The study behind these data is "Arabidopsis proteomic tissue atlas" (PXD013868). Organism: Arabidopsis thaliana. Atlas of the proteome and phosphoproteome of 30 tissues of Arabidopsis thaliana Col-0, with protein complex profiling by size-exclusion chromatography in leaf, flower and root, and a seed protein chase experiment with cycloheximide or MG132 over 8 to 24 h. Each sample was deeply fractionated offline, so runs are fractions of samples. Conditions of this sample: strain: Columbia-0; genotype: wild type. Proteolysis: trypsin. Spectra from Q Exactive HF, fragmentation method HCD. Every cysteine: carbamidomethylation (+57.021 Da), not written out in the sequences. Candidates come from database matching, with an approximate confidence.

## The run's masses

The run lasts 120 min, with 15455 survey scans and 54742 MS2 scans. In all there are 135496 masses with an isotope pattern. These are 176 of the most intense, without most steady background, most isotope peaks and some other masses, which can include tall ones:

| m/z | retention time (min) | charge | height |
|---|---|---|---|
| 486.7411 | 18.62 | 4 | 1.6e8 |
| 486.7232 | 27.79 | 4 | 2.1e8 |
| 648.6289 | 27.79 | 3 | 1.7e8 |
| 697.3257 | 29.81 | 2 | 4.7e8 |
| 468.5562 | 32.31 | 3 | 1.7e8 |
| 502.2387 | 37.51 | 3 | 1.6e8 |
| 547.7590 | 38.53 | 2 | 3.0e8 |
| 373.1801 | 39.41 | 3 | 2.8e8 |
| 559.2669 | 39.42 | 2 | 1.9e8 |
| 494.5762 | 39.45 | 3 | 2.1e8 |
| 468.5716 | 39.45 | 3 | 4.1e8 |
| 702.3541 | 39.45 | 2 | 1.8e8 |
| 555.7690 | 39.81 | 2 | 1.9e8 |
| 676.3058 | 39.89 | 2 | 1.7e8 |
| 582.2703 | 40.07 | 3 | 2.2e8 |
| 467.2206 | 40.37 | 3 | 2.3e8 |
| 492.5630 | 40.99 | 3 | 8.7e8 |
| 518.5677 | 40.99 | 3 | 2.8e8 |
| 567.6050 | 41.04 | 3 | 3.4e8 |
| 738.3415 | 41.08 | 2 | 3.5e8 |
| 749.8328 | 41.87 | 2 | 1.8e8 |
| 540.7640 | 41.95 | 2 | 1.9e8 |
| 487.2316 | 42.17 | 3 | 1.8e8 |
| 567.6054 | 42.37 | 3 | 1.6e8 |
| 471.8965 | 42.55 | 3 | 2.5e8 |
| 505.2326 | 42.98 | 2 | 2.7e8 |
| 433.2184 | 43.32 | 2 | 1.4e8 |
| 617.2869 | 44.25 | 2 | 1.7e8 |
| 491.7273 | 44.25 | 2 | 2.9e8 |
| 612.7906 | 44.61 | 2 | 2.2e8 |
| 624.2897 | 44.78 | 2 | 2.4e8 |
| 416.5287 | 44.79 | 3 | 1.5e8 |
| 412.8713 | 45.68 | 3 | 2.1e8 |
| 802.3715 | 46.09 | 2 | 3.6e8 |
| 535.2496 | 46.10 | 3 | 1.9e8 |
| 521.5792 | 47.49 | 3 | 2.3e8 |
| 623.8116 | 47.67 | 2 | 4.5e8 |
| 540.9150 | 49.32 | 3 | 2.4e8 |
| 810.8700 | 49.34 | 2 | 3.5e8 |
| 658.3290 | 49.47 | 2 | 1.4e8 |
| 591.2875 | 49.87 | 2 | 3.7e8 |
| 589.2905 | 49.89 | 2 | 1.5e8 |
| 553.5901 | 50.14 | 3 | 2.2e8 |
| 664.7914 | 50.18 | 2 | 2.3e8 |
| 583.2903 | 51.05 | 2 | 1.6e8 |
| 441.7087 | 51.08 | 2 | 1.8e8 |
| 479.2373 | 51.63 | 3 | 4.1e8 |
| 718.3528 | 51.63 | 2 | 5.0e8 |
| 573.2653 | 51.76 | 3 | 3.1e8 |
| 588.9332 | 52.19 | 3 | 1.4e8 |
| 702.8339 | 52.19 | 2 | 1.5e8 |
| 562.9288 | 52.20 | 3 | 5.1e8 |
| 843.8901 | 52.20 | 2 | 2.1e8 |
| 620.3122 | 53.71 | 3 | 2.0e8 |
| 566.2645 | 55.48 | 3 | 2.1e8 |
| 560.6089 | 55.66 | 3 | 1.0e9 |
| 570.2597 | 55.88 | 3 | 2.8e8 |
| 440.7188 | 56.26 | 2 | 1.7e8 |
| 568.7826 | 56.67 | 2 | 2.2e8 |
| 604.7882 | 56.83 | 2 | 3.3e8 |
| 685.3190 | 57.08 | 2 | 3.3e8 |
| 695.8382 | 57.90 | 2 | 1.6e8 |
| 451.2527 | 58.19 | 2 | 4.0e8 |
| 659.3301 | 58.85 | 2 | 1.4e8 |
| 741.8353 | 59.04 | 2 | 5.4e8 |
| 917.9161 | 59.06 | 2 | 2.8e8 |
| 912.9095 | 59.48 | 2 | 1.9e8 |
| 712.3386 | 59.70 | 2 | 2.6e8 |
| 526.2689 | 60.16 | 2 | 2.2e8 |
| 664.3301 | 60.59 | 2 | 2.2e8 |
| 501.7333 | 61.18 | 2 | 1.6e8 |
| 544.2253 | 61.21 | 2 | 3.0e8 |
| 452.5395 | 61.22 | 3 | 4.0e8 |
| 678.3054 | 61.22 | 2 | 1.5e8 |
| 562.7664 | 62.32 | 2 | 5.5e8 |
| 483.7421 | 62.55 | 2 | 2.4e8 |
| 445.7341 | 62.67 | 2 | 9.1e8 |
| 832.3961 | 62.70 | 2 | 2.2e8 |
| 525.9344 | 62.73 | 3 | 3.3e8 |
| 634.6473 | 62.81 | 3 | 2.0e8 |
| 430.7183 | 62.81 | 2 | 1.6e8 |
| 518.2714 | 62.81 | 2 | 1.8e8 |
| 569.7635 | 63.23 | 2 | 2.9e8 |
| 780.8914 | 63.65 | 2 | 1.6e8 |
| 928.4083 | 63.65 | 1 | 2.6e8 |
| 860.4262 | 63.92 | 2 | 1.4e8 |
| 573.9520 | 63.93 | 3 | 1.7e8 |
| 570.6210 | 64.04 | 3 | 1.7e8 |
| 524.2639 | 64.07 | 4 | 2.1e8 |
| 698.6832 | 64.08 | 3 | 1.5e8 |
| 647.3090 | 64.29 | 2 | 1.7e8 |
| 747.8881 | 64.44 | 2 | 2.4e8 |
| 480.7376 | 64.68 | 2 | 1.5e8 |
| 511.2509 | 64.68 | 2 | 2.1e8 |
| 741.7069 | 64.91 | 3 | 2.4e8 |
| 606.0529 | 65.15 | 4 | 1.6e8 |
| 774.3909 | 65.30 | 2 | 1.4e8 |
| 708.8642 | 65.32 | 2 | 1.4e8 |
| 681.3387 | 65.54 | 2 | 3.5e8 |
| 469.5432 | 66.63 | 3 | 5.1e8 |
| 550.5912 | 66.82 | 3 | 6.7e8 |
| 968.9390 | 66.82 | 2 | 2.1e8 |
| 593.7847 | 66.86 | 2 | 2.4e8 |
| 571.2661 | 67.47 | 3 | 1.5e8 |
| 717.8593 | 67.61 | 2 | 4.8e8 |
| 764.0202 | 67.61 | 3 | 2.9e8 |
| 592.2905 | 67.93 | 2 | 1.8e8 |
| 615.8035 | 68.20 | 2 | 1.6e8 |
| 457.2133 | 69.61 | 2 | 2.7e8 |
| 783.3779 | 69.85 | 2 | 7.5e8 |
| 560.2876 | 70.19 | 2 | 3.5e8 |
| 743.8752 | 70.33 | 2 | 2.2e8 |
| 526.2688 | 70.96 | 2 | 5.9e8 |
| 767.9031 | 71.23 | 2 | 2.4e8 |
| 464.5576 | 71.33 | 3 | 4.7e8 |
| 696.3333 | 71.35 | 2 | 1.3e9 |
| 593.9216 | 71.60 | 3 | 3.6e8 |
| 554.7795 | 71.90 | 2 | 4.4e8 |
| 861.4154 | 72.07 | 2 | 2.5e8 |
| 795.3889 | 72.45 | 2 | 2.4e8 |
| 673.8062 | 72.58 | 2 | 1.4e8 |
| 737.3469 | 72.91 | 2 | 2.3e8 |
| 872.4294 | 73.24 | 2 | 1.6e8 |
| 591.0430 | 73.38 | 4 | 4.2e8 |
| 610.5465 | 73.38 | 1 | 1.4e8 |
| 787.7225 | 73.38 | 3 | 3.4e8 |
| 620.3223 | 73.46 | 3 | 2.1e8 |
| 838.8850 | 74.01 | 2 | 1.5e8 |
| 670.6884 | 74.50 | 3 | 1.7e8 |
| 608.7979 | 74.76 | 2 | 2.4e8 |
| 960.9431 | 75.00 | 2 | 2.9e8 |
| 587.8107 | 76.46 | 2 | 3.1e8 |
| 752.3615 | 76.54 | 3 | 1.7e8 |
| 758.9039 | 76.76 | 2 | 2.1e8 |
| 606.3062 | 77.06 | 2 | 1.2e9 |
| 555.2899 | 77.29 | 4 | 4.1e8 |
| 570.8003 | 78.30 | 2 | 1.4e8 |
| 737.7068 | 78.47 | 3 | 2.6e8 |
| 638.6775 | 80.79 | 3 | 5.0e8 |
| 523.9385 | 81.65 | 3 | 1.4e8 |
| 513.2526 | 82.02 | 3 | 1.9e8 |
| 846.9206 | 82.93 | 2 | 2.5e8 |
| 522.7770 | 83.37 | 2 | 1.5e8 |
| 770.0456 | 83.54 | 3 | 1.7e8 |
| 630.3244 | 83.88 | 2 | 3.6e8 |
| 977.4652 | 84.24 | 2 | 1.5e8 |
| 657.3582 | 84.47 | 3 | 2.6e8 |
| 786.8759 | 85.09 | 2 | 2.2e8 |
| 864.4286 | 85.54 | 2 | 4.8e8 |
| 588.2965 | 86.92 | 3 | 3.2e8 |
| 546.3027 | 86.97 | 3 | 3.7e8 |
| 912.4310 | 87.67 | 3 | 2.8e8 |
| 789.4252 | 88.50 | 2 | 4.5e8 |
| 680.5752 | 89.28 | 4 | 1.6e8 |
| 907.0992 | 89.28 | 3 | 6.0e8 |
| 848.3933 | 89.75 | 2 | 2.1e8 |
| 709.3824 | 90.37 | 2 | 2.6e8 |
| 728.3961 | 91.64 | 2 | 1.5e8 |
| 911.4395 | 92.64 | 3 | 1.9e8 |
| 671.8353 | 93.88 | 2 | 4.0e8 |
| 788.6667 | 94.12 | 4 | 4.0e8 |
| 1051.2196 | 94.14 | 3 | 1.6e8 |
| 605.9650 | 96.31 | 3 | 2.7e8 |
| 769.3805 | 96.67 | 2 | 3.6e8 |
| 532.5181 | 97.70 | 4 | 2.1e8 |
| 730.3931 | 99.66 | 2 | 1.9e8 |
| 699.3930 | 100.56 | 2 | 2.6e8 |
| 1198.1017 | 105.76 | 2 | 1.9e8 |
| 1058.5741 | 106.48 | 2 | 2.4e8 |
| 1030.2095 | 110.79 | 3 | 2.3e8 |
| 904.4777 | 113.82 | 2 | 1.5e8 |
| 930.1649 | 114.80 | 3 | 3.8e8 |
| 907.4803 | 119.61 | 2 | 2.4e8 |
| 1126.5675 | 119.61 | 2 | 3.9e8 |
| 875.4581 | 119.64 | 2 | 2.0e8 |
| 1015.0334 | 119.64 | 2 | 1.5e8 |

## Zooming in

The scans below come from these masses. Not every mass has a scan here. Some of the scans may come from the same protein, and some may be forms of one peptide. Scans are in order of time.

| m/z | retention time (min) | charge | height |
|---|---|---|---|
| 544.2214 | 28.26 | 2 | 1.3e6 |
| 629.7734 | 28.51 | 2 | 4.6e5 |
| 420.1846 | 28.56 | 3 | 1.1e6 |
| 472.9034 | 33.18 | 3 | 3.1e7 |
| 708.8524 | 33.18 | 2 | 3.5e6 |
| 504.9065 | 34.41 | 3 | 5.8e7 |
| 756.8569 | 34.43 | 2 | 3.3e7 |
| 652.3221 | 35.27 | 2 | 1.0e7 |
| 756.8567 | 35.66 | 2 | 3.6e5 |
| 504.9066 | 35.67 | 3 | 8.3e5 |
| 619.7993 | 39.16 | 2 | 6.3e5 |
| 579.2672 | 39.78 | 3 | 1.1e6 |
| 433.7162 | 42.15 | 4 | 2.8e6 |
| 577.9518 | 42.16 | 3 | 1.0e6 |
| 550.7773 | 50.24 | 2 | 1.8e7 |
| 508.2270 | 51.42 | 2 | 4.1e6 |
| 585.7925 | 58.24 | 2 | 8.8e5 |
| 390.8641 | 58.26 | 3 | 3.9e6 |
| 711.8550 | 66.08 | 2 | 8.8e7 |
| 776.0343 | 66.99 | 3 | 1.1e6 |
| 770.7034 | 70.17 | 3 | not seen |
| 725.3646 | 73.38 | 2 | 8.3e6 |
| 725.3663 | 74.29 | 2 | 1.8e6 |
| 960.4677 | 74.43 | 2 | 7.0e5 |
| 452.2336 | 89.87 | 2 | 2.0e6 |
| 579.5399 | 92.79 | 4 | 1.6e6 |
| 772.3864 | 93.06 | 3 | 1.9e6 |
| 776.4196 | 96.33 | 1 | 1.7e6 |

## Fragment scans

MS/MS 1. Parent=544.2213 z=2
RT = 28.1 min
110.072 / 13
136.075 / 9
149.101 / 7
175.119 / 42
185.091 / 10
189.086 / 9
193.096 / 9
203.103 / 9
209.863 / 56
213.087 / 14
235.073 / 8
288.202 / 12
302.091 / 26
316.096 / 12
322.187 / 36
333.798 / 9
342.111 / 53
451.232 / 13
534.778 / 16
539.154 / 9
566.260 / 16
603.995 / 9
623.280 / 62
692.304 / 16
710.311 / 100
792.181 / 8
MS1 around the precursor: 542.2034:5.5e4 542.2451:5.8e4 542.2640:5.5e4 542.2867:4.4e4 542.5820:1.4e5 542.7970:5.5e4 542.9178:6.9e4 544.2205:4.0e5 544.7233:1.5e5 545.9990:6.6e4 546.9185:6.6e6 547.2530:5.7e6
Peak identities: 175.119: y1, 322.187: y2, 451.232: y3, 566.260: y4, 623.280: y5, 710.311: y6, 692.304: y6-H2O, 213.087: b2-H2O, 203.103: a2, 235.073: internal-M(+15.99)S
Potential peptides: {"ETM(+15.99)SGDEFR": "99%"}

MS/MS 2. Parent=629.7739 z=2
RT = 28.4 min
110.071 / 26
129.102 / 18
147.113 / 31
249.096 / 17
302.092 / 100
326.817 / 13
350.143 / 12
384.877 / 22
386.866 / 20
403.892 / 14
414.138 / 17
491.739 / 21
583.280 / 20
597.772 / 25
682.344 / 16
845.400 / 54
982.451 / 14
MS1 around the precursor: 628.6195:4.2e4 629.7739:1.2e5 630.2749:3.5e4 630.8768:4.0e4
Peak identities: 147.113: y1, 583.280: y5, 682.344: y6, 845.400: y7, 982.451: y8, 491.739: y8 2+, 414.138: b3, 129.102: y1-H2O, 350.143: b3-CH4SO, 597.772: p-CH4SO 2+, 110.071: Imm-H
Potential peptides: {"M(+15.99)EHYVYSGEK": "99%"}

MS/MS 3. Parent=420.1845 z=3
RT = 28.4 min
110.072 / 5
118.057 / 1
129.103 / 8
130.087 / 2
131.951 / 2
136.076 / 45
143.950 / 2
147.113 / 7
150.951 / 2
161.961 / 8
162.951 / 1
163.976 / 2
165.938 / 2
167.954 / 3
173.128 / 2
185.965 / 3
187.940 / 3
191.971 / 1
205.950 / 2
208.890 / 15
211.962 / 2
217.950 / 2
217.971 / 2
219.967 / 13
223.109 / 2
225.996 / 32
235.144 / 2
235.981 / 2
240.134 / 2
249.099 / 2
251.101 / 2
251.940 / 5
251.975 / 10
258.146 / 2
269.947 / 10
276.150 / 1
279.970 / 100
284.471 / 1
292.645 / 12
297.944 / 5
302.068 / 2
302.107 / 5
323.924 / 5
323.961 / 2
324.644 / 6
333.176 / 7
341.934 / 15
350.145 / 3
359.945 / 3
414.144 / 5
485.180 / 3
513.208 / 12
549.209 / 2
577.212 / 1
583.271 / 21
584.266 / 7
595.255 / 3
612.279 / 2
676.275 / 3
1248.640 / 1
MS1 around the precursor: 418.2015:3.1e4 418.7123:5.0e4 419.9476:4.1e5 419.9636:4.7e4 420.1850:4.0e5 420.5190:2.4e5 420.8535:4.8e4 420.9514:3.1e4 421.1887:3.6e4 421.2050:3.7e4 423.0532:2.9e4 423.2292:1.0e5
Same neutral mass as scan 2, at another charge and at about the same time. The peaks in common include that scan's b3, y1 and y5.
Peak identities: 147.113: y1, 276.150: y2, 333.176: y3, 583.271: y5, 414.144: b3, 577.212: b4, 676.275: b5, 129.103: y1-H2O, 130.087: y1-NH3, 258.146: y2-H2O, 350.145: b3-CH4SO, 513.208: b4-CH4SO, 612.279: b5-CH4SO, 549.209: a4, 110.072: Imm-H, 136.076: Imm-Y
Potential peptides: {"M(+15.99)EHYVYSGEK": "99%"}

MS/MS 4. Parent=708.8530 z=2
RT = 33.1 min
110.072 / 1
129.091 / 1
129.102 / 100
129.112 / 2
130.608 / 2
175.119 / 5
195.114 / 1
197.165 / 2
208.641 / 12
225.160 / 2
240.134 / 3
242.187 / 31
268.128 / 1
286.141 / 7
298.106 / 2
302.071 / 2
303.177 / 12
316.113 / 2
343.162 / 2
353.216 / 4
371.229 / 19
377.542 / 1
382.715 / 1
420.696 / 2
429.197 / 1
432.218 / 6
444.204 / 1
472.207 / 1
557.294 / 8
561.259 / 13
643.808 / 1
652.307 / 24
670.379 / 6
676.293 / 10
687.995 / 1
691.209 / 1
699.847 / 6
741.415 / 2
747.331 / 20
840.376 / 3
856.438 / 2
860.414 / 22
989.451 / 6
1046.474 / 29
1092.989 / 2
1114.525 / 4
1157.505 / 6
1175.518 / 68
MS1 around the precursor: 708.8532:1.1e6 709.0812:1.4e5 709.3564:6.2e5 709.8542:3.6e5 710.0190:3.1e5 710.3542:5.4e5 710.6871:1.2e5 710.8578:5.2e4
Peak identities: 175.119: y1, 303.177: y2, 432.218: y3, 561.259: y4, 676.293: y5, 747.331: y6, 860.414: y7, 989.451: y8, 1046.474: y9, 1175.518: y10, 652.307: y11 2+, 242.187: b2, 371.229: b3, 557.294: b5, 670.379: b6, 741.415: b7, 856.438: b8, 1114.525: b10, 1157.505: y10-H2O, 225.160: b2-NH3, 353.216: b3-H2O, 699.847: p-H2O 2+, 298.106: internal-EGE-H2O, 316.113: internal-EGE, 429.197: internal-EGEL, 129.112: Imm-R
Potential peptides: {"LKEGELADEEQR": "99%"}

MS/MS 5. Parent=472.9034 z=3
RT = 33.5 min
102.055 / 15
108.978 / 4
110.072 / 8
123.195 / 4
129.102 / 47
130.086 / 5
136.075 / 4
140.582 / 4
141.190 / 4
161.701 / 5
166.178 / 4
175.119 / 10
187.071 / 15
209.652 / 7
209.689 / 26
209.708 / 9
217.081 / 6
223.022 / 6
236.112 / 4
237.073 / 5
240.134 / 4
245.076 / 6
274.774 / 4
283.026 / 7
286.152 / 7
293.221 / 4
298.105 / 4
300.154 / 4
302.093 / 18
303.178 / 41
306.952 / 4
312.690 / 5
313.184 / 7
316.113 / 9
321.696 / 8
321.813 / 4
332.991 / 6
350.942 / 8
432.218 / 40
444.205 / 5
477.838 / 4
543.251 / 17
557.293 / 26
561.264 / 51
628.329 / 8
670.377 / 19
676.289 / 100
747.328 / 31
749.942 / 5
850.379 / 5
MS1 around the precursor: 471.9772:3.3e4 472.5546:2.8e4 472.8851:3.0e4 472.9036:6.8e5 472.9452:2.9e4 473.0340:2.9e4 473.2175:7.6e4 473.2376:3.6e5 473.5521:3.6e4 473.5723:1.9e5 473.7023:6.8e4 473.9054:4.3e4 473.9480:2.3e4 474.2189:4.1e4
The same neutral mass as scan 4, in a different charge state and at about the same time. Shared peaks include that scan's b5, b6, y1, y2, y3, y4, y5 and y6.
Peak identities: 175.119: y1, 303.178: y2, 432.218: y3, 561.264: y4, 676.289: y5, 747.328: y6, 557.293: b5, 670.377: b6, 286.152: y2-NH3, 543.251: y4-H2O, 187.071: internal-EG, 217.081: internal-DE-CO, 245.076: internal-DE, 298.105: internal-EGE-H2O, 300.154: internal-GEL, 316.113: internal-EGE, 102.055: Imm-E
Potential peptides: {"LKEGELADEEQR": "98%"}

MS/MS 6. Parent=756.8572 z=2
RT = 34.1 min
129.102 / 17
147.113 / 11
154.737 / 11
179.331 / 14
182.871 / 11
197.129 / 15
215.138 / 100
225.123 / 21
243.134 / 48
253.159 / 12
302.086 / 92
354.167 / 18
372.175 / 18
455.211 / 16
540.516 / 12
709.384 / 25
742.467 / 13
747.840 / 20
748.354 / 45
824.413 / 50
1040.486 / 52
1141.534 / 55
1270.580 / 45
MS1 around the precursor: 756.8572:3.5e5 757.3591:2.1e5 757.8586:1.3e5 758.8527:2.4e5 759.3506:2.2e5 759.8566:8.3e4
Peak identities: 147.113: y1, 709.384: y6, 824.413: y7, 1040.486: y9, 1141.534: y10, 1270.580: y11, 243.134: b2, 372.175: b3, 129.102: y1-H2O, 225.123: b2-H2O, 354.167: b3-H2O, 455.211: b4-H2O, 215.138: a2
Potential peptides: {"EIETSEDGKTFEK": "99%"}

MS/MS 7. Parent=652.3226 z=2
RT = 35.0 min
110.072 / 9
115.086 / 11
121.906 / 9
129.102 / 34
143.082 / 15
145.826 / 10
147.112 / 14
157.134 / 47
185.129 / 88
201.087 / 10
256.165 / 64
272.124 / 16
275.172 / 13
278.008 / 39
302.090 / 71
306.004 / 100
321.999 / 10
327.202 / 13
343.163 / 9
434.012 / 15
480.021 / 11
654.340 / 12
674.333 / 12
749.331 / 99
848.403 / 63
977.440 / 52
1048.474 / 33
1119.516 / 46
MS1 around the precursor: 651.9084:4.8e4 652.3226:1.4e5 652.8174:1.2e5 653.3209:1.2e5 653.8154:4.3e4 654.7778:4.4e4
Peak identities: 147.112: y1, 275.172: y2, 749.331: y6, 848.403: y7, 977.440: y8, 1048.474: y9, 1119.516: y10, 185.129: b2, 256.165: b3, 327.202: b4, 129.102: y1-H2O, 157.134: a2, 115.086: internal-AA-CO, 143.082: internal-AA, 201.087: internal-AE, 272.124: internal-AAE, 343.163: internal-AAAE
Potential peptides: {"LAAAEVSEEEQK": "99%"}

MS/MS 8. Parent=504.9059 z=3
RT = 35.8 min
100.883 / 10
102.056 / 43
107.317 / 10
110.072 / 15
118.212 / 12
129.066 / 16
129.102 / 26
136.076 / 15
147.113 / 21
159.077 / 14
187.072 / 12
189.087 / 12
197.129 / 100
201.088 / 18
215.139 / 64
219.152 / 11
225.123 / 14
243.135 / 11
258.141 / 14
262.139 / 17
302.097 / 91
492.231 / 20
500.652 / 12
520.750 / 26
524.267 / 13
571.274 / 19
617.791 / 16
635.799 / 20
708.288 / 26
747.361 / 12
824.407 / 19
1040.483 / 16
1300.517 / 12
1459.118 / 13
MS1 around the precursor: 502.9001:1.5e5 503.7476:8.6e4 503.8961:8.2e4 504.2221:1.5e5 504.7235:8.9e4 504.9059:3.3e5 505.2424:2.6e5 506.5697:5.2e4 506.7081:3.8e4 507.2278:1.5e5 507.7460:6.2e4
The same neutral mass as scan 6, in a different charge state, but 2 min later. The peaks in common include that scan's b2, y1, y7 and y9.
Peak identities: 147.113: y1, 524.267: y4, 824.407: y7, 1040.483: y9, 520.750: y9 2+, 571.274: y10 2+, 635.799: y11 2+, 243.135: b2, 129.102: y1-H2O, 258.141: y2-H2O, 225.123: b2-H2O, 102.056: a1, 215.139: a2, 302.097: internal-EDG
Potential peptides: {"EIETSEDGKTFEK": "99%"}

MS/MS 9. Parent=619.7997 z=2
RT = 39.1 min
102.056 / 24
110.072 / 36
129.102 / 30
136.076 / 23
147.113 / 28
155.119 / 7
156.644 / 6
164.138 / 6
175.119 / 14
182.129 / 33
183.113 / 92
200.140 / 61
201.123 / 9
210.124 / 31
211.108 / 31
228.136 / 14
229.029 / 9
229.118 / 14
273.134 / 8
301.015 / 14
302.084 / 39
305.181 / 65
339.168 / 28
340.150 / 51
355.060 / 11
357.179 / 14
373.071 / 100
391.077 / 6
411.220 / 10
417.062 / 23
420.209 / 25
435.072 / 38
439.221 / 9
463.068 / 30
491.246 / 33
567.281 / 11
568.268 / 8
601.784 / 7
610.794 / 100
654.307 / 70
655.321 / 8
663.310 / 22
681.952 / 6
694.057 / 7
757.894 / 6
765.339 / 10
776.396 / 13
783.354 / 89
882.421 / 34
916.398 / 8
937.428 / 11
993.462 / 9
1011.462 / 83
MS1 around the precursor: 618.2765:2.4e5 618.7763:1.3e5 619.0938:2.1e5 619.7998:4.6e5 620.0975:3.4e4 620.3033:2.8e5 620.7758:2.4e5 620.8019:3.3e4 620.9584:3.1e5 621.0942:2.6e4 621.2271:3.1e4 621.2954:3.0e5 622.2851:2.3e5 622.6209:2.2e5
Peak identities: 147.113: y1, 305.181: y3, 420.209: y4, 491.246: y5, 654.307: y6, 783.354: y7, 882.421: y8, 1011.462: y9, 228.136: b2, 357.179: b3, 129.102: y1-H2O, 765.339: y7-H2O, 993.462: y9-H2O, 210.124: b2-H2O, 211.108: b2-NH3, 339.168: b3-H2O, 340.150: b3-NH3, 439.221: b4-NH3, 567.281: b5-H2O, 568.268: b5-NH3, 916.398: b8-H2O, 200.140: a2, 610.794: p-H2O 2+, 201.123: internal-VE-CO, 229.118: internal-VE, 102.056: Imm-E, 136.076: Imm-Y
Potential peptides: {"QVEVEYADGTK": "99%"}

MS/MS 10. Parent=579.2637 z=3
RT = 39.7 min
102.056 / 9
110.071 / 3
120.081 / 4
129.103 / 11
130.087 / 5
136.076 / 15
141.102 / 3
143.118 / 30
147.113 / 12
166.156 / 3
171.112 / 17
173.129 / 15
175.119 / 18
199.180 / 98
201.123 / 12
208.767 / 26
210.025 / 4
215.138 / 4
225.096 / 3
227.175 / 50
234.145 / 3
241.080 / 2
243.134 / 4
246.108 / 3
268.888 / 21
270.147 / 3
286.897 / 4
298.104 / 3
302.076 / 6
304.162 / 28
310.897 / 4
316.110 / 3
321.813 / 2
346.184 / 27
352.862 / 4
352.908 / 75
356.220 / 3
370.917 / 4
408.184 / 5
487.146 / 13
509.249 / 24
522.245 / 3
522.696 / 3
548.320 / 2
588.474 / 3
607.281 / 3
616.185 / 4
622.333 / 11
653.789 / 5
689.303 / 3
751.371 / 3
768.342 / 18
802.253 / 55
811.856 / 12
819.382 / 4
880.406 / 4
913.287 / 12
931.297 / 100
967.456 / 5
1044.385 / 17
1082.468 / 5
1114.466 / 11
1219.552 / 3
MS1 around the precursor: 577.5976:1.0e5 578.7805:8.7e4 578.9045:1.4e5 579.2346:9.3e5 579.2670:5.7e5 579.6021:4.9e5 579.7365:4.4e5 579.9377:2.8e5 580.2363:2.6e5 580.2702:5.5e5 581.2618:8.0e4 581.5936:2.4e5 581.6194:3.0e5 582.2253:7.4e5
Peak identities: 175.119: y1, 346.184: y4, 509.249: y5, 622.333: y6, 751.371: y7, 880.406: y8, 967.456: y9, 1082.468: y10, 1219.552: y11, 653.789: y12 2+, 689.303: y13 2+, 768.342: y15 2+, 811.856: y16 2+, 201.123: b2, 1114.466: b11, 270.147: b3-H2O, 173.129: a2, 246.108: internal-SSA, 102.056: Imm-E, 110.071: Imm-H, 136.076: Imm-Y
Potential peptides: {"ISSAASHDSEELYGGGR": "90%"}

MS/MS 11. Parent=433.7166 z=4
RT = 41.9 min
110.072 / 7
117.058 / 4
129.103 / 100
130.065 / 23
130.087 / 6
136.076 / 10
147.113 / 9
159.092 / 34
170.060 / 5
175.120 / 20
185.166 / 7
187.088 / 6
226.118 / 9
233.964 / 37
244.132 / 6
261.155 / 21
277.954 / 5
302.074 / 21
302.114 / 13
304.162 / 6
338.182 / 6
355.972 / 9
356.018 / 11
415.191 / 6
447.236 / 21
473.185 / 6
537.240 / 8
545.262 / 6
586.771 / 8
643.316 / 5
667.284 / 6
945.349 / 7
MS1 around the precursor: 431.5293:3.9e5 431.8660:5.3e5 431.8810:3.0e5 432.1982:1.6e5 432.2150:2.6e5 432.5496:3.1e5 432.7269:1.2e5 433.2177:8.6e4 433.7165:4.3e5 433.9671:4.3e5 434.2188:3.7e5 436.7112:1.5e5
Peak identities: 147.113: y1, 261.155: y2, 447.236: y3, 338.182: y5 2+, 545.262: y8 2+, 643.316: b5, 586.771: b9 2+, 129.103: y1-H2O, 130.087: y1-NH3, 244.132: y2-NH3, 415.191: internal-REE, 110.072: Imm-H, 136.076: Imm-Y, 159.092: Imm-W
Potential peptides: {"VKYDHREEDLWNK": "95%"}

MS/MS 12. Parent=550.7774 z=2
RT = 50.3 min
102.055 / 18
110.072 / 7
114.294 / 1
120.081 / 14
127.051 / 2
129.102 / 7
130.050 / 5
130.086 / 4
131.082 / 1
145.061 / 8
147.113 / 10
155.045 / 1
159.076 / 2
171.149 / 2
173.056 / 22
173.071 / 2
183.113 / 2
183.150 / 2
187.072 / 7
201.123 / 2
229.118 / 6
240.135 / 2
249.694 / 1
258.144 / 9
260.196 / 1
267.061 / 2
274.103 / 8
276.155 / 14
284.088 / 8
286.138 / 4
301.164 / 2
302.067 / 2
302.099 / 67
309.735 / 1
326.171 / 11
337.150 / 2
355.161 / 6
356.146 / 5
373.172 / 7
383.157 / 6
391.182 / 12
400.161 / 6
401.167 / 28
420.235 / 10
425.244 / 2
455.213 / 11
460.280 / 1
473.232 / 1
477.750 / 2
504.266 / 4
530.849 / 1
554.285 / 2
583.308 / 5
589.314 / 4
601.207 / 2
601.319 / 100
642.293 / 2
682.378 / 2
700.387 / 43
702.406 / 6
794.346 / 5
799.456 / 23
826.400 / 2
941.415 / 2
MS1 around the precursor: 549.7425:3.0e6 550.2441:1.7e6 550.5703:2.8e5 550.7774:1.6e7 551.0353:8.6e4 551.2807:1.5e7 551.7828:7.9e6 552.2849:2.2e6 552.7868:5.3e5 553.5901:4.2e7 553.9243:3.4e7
Peak identities: 147.113: y1, 276.155: y2, 391.182: y3, 504.266: y4, 601.319: y5, 301.164: y5 2+, 700.387: y6, 799.456: y7, 173.056: b2, 302.099: b3, 401.167: b4, 129.102: y1-H2O, 130.086: y1-NH3, 258.144: y2-H2O, 373.172: y3-H2O, 583.308: y5-H2O, 682.378: y6-H2O, 155.045: b2-H2O, 284.088: b3-H2O, 383.157: b4-H2O, 145.061: a2, 274.103: a3, 159.076: internal-GE-CO, 187.072: internal-GE, 201.123: internal-EV-CO, 229.118: internal-EV, 286.138: internal-GEV, 326.171: internal-PLD, 455.213: internal-PLDE, 102.055: Imm-E
Potential peptides: {"DGEVVPLDEK": "99%"}

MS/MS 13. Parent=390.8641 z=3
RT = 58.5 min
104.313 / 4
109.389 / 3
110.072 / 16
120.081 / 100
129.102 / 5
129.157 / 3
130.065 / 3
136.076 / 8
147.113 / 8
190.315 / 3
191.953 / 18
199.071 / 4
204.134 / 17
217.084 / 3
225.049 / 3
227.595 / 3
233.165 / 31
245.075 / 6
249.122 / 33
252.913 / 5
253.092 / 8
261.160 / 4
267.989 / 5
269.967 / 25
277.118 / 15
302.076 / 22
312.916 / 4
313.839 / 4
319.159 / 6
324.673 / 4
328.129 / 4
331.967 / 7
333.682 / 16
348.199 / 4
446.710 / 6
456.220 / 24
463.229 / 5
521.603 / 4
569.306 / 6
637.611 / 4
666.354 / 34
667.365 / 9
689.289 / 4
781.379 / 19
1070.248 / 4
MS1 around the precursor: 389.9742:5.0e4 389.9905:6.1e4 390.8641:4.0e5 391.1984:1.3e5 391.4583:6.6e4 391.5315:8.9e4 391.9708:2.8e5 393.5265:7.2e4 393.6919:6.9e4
Peak identities: 147.113: y1, 204.134: y2, 319.159: y3, 456.220: y4, 569.306: y5, 666.354: y6, 333.682: y6 2+, 781.379: y7, 261.160: b2, 129.102: y1-H2O, 324.673: y6-H2O 2+, 446.710: y8-H2O 2+, 233.165: a2, 217.084: internal-ED-CO, 245.075: internal-ED, 249.122: internal-FE-CO, 253.092: internal-HD, 277.118: internal-FE, 463.229: internal-DPLH, 110.072: Imm-H, 120.081: Imm-F
Potential peptides: {"LFEDPLHDGK": "99%"}

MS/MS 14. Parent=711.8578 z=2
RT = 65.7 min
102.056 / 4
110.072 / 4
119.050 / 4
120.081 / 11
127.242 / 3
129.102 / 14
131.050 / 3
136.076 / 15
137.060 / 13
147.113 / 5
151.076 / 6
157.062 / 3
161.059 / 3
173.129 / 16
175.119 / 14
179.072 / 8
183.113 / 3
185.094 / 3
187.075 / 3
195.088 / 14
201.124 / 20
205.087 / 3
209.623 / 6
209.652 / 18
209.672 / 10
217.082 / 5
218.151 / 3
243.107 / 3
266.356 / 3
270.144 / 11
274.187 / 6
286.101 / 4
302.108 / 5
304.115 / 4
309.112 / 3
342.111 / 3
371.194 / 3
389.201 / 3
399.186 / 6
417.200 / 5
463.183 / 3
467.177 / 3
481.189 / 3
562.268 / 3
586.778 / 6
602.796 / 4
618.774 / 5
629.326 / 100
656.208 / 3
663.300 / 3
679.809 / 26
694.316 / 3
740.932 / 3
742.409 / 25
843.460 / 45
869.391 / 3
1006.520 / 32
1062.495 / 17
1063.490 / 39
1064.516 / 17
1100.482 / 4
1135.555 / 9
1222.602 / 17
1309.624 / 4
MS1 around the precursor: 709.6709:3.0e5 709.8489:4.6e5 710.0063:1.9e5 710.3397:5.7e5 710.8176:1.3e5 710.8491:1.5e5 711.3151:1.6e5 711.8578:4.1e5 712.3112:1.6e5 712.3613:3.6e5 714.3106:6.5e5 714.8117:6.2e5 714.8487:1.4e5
Peak identities: 175.119: y1, 274.187: y2, 629.326: y5, 742.409: y6, 843.460: y7, 1006.520: y8, 1135.555: y9, 1222.602: y10, 1309.624: y11, 201.124: b2, 417.200: b4, 602.796: y10-H2O 2+, 183.113: b2-H2O, 270.144: b3-H2O, 399.186: b4-H2O, 663.300: b6-H2O, 173.129: a2, 389.201: a4, 217.082: internal-SE, 304.115: internal-SSE, 467.177: internal-SSEY, 481.189: internal-SEYT, 102.056: Imm-E, 136.076: Imm-Y
Potential peptides: {"LSSEYTLPEEVR": "99%"}

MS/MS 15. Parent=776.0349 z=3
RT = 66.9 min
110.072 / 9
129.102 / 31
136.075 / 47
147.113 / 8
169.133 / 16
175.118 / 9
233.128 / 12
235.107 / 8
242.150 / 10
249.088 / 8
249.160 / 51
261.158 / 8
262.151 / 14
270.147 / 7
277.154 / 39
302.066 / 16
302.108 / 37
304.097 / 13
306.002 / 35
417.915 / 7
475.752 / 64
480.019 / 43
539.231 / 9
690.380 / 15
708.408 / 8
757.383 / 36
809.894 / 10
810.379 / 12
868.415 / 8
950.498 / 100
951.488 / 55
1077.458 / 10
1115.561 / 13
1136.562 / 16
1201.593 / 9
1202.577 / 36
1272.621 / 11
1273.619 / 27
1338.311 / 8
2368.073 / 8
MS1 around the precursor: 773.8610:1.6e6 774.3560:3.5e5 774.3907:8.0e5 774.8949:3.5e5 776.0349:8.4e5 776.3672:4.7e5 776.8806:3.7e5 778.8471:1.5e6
Peak identities: 175.118: y1, 262.151: y2, 690.380: y6, 950.498: y8, 475.752: y8 2+, 1136.562: y10, 249.088: b2, 1077.458: b9, 539.231: b9 2+, 242.150: internal-ALG, 136.075: Imm-Y
Potential peptides: {"M(+15.99)TDEQQKEALGEPYSELVSR": "90%"}

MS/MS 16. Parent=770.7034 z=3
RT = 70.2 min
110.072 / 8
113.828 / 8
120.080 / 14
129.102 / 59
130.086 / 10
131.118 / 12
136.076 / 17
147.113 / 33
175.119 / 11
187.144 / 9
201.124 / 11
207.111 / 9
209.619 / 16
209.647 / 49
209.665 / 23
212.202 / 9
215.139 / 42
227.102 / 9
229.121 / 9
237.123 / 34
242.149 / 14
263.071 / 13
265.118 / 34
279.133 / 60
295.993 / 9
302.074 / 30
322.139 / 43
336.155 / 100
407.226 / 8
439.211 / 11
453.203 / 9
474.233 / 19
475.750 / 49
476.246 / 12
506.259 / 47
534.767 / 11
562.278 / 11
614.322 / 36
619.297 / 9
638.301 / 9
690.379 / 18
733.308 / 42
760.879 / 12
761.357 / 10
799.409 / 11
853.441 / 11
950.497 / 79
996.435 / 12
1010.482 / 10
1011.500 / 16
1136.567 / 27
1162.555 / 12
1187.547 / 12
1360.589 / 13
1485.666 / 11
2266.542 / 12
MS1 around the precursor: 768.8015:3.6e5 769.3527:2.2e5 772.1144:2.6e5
Against scan 15, this peptide measures about 15.99 Da lighter. Recurring here: that scan's y1, y6, y8, y8 2+ and y10.
Peak identities: 175.119: y1, 690.379: y6, 853.441: y7, 950.497: y8, 475.750: y8 2+, 1136.567: y10, 136.076: Imm-Y
Potential peptides: {"MTDEQQKEALGEPYSELVSR": "90%"}

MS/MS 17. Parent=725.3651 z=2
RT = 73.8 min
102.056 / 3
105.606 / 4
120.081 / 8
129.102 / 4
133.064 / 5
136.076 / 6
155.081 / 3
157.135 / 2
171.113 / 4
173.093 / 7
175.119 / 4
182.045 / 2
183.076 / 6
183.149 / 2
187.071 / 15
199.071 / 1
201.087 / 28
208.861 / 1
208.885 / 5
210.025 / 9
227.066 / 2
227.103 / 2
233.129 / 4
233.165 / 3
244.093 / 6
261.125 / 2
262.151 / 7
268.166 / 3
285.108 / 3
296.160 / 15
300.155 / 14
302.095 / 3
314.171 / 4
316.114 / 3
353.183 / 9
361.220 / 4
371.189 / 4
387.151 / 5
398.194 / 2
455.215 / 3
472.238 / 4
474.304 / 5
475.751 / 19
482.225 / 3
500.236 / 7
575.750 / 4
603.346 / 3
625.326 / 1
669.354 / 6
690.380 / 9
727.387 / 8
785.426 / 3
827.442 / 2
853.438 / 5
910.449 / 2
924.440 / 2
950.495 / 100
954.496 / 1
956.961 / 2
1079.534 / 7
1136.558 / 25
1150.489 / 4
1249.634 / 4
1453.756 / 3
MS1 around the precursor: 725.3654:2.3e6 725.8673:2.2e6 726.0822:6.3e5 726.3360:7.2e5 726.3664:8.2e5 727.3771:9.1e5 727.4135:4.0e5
Relative to scan 16, this peptide measures about 860.37 Da lighter. The peaks in common include that scan's y1, y6, y7, y8, y8 2+ and y10.
Peak identities: 175.119: y1, 262.151: y2, 361.220: y3, 474.304: y4, 603.346: y5, 690.380: y6, 853.438: y7, 950.495: y8, 475.751: y8 2+, 1079.534: y9, 1136.558: y10, 1249.634: y11, 625.326: y11 2+, 201.087: b2, 314.171: b3, 371.189: b4, 500.236: b5, 183.076: b2-H2O, 296.160: b3-H2O, 353.183: b4-H2O, 482.225: b5-H2O, 102.056: a1, 173.093: a2, 472.238: a5, 171.113: internal-LG, 187.071: internal-GE, 227.103: internal-EP, 233.129: internal-PY-CO, 261.125: internal-PY, 300.155: internal-LGE, 136.076: Imm-Y
Potential peptides: {"EALGEPYSELVSR": "99%"}

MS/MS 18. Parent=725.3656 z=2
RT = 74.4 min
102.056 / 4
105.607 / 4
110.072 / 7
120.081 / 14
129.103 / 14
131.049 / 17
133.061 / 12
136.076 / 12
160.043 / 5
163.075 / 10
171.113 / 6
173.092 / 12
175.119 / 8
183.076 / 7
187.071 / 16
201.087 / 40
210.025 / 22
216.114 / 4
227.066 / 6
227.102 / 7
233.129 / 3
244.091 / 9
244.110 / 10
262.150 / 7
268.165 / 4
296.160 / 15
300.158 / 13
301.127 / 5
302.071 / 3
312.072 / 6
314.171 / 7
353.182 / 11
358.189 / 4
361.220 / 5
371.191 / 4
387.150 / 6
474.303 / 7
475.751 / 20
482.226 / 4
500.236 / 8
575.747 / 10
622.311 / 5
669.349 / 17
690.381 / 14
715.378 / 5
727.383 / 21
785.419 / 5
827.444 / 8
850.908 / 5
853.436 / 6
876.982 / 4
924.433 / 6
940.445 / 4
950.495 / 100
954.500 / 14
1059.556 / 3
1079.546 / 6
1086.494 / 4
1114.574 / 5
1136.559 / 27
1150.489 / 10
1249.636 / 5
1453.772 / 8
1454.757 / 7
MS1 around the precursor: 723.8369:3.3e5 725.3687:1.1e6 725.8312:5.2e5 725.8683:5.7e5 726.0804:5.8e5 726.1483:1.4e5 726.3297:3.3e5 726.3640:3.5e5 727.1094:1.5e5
The same precursor as scan 17. Recurring here: scan 17's y4, y6, y7, y8, y8 2+, y9, y10 and y11.
Peak identities: 175.119: y1, 262.150: y2, 361.220: y3, 474.303: y4, 690.381: y6, 853.436: y7, 950.495: y8, 475.751: y8 2+, 1079.546: y9, 1136.559: y10, 1249.636: y11, 201.087: b2, 314.171: b3, 371.191: b4, 500.236: b5, 183.076: b2-H2O, 296.160: b3-H2O, 353.182: b4-H2O, 482.226: b5-H2O, 102.056: a1, 173.092: a2, 171.113: internal-LG, 187.071: internal-GE, 227.102: internal-EP, 136.076: Imm-Y
Potential peptides: {"EALGEPYSELVSR": "99%"}

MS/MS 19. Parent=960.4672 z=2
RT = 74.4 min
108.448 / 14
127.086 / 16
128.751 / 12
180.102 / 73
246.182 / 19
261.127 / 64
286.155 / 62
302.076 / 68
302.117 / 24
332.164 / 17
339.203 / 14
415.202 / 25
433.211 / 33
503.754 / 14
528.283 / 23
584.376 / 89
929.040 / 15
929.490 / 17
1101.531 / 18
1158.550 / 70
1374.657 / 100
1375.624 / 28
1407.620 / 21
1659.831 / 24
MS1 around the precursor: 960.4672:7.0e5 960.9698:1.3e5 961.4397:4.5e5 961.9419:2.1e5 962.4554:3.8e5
Peak identities: 246.182: y2, 584.376: y5, 929.490: y8, 1101.531: y10, 1158.550: y11, 1374.657: y13, 1659.831: y16, 261.127: b2, 332.164: b3, 433.211: b4, 415.202: b4-H2O, 528.283: b5-H2O, 339.203: internal-PLQ
Potential peptides: {"LM(+15.99)ATLSEGGDDETPLQVK": "99%"}

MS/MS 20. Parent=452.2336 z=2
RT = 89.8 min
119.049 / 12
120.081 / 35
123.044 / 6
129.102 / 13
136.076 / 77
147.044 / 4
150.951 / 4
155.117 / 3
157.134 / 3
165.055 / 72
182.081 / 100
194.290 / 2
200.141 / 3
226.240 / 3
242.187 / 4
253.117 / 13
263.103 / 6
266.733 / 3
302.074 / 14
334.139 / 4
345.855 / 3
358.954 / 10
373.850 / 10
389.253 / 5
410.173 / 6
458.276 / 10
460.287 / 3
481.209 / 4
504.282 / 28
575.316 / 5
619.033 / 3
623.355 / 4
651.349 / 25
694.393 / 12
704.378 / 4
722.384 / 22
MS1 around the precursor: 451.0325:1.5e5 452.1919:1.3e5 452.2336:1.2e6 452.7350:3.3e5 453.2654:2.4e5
Peak identities: 182.081: y1, 253.117: y2, 242.187: b2, 389.253: b3, 504.282: b4, 651.349: b5, 722.384: b6, 704.378: b6-H2O, 623.355: a5, 694.393: a6, 263.103: internal-FD, 334.139: internal-DFA, 410.173: internal-FDF, 481.209: internal-FDFA, 120.081: Imm-F, 136.076: Imm-Y
Potential peptides: {"KLFDFAY": "98%"}

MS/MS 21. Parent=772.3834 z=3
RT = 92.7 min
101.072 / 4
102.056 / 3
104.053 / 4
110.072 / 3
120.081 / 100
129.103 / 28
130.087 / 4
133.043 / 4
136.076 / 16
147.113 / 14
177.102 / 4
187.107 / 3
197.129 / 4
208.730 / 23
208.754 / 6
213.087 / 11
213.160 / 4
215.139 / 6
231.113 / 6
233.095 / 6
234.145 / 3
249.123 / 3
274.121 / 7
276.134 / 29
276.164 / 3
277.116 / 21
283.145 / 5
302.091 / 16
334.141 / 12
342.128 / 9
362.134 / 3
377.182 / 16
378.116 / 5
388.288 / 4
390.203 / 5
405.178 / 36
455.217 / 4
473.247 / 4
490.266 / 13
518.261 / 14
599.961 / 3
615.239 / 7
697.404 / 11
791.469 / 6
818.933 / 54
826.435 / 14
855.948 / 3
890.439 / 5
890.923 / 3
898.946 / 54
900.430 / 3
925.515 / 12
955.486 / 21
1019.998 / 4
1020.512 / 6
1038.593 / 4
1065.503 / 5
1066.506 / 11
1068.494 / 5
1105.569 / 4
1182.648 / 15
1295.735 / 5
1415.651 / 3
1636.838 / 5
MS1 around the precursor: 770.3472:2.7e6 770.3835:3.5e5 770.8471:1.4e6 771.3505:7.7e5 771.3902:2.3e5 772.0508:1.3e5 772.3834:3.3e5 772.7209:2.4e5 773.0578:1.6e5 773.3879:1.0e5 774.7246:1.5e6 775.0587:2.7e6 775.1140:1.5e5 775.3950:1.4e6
Peak identities: 147.113: y1, 388.288: y3, 697.404: y6, 826.435: y7, 925.515: y8, 1038.593: y9, 1182.648: y11, 1295.735: y12, 1636.838: y15, 818.933: y15 2+, 898.946: y16 2+, 955.486: y17 2+, 1019.998: y18 2+, 276.134: b3, 405.178: b4, 518.261: b5, 129.103: y1-H2O, 130.087: y1-NH3, 890.439: y16-NH3 2+, 101.072: a2, 377.182: a4, 490.266: a5, 213.087: internal-PD, 213.160: internal-IV, 249.123: internal-FE-CO, 274.121: internal-IC, 277.116: internal-FE, 334.141: internal-GFE, 342.128: internal-PDE, 390.203: internal-FEI, 455.217: internal-PDEL, 102.056: Imm-E, 110.072: Imm-H, 120.081: Imm-F, 133.043: Imm-C(cam)
Potential peptides: {"AGFEICPDELGSIVEGHDLKK picked at isotope +1": "99%"}

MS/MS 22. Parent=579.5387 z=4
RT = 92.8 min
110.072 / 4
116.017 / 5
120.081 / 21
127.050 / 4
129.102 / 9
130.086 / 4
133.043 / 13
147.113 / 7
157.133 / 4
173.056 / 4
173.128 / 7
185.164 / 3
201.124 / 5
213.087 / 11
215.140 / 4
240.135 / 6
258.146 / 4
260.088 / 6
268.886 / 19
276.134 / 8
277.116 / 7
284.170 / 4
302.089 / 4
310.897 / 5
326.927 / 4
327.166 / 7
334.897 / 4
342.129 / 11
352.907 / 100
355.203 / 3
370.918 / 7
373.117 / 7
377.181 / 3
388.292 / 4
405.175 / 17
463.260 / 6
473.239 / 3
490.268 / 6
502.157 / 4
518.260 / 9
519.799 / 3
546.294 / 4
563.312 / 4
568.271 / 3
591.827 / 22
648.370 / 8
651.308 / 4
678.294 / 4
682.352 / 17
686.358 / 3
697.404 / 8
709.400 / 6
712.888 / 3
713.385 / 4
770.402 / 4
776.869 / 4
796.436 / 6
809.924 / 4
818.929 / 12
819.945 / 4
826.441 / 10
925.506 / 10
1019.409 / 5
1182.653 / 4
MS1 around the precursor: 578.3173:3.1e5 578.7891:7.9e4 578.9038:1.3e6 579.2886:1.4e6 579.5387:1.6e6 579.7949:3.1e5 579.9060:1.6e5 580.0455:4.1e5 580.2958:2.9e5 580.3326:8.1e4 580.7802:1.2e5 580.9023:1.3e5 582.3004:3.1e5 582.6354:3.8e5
Peak identities: 147.113: y1, 388.292: y3, 697.404: y6, 826.441: y7, 925.506: y8, 463.260: y8 2+, 519.799: y9 2+, 563.312: y10 2+, 1182.653: y11, 591.827: y11 2+, 648.370: y12 2+, 712.888: y13 2+, 770.402: y14 2+, 818.929: y15 2+, 546.294: y15 3+, 276.134: b3, 405.175: b4, 518.260: b5, 678.294: b6, 1019.409: b9, 129.102: y1-H2O, 130.086: y1-NH3, 809.924: y15-H2O 2+, 377.181: a4, 490.268: a5, 240.135: internal-LGS-H2O, 258.146: internal-LGS, 342.129: internal-PDE, 373.117: internal-CPD, 502.157: internal-CPDE, 110.072: Imm-H, 120.081: Imm-F, 133.043: Imm-C(cam), 713.385: y13 2+ iso1
Potential peptides: {"AGFEICPDELGSIVEGHDLKK picked at isotope +1": "99%"}

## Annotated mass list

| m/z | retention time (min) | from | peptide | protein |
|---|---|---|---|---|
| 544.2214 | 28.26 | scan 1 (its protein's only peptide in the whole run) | ETM(+15.99)SGDEFR | FTSH8 (rests on one peptide) |
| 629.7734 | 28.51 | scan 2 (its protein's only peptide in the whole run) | M(+15.99)EHYVYSGEK | GAG1At protein (A0A654EFE4) (rests on one peptide) |
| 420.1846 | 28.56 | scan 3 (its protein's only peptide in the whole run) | M(+15.99)EHYVYSGEK | GAG1At protein (A0A654EFE4) (rests on one peptide) |
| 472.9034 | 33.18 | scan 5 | LKEGELADEEQR | At1g77840 |
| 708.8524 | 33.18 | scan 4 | LKEGELADEEQR | At1g77840 |
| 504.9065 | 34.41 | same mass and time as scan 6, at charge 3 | EIETSEDGKTFEK | LACS9 |
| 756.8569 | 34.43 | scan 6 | EIETSEDGKTFEK | LACS9 |
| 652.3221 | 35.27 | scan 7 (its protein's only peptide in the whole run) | LAAAEVSEEEQK | non-specific serine/threonine protein kinase (Q9LW66) (rests on one peptide) |
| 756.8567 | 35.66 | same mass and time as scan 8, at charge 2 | EIETSEDGKTFEK | LACS9 |
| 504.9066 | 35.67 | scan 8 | EIETSEDGKTFEK | LACS9 |
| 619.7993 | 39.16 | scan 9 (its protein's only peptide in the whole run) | QVEVEYADGTK | hypothetical protein (A0A7G2ENV3) (rests on one peptide) |
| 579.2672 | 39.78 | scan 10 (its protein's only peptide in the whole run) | ISSAASHDSEELYGGGR | Transducin/WD40 repeat-like superfamily protein (A0A384KJP5) (rests on one peptide) |
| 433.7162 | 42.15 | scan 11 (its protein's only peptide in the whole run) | VKYDHREEDLWNK | GSTU24 (rests on one peptide) |
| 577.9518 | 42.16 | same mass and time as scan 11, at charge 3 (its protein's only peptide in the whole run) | VKYDHREEDLWNK | GSTU24 (rests on one peptide) |
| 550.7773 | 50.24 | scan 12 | DGEVVPLDEK | ACA1 |
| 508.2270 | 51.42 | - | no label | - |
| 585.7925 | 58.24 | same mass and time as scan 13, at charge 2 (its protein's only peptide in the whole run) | LFEDPLHDGK | RFS5 (rests on one peptide) |
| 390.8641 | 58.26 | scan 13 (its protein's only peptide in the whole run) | LFEDPLHDGK | RFS5 (rests on one peptide) |
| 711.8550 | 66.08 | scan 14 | LSSEYTLPEEVR | ACA1 |
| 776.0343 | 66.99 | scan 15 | M(+15.99)TDEQQKEALGEPYSELVSR | PP4R2L |
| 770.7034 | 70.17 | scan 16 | MTDEQQKEALGEPYSELVSR | PP4R2L |
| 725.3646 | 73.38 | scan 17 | EALGEPYSELVSR | PP4R2L |
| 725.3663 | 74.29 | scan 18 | EALGEPYSELVSR | PP4R2L |
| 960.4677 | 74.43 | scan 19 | LM(+15.99)ATLSEGGDDETPLQVK | ACA1 (or a close relative) |
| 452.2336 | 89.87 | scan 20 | KLFDFAY | LACS9 (or a close relative) |
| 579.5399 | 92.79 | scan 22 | AGFEICPDELGSIVEGHDLKK picked at isotope +1 | ACA1 |
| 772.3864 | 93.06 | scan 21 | AGFEICPDELGSIVEGHDLKK picked at isotope +1 | ACA1 |
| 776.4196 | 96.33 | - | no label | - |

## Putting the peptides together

- Scans 6, 8 and 20: 2 peptides of Long chain acyl-CoA synthetase 9, chloroplastic (LACS9, Q9CAP8). These scans cover residues 86-98 and 373-379 of its 691 residues. 1 of the peptides could also come from a close relative.
- Scans 12, 14, 19, 21 and 22: 4 peptides of Calcium-transporting ATPase 1 (ACA1, Q37145). These scans cover residues 81-92, 94-114, 332-349 and 598-607 of its 1020 residues. 1 of the peptides could also come from a close relative.
- Scans 15, 16, 17 and 18: 2 peptides of Serine/threonine-protein phosphatase 4 regulatory subunit-like protein (PP4R2L, Q8VY58). These scans cover residues 102-121 of its 277 residues.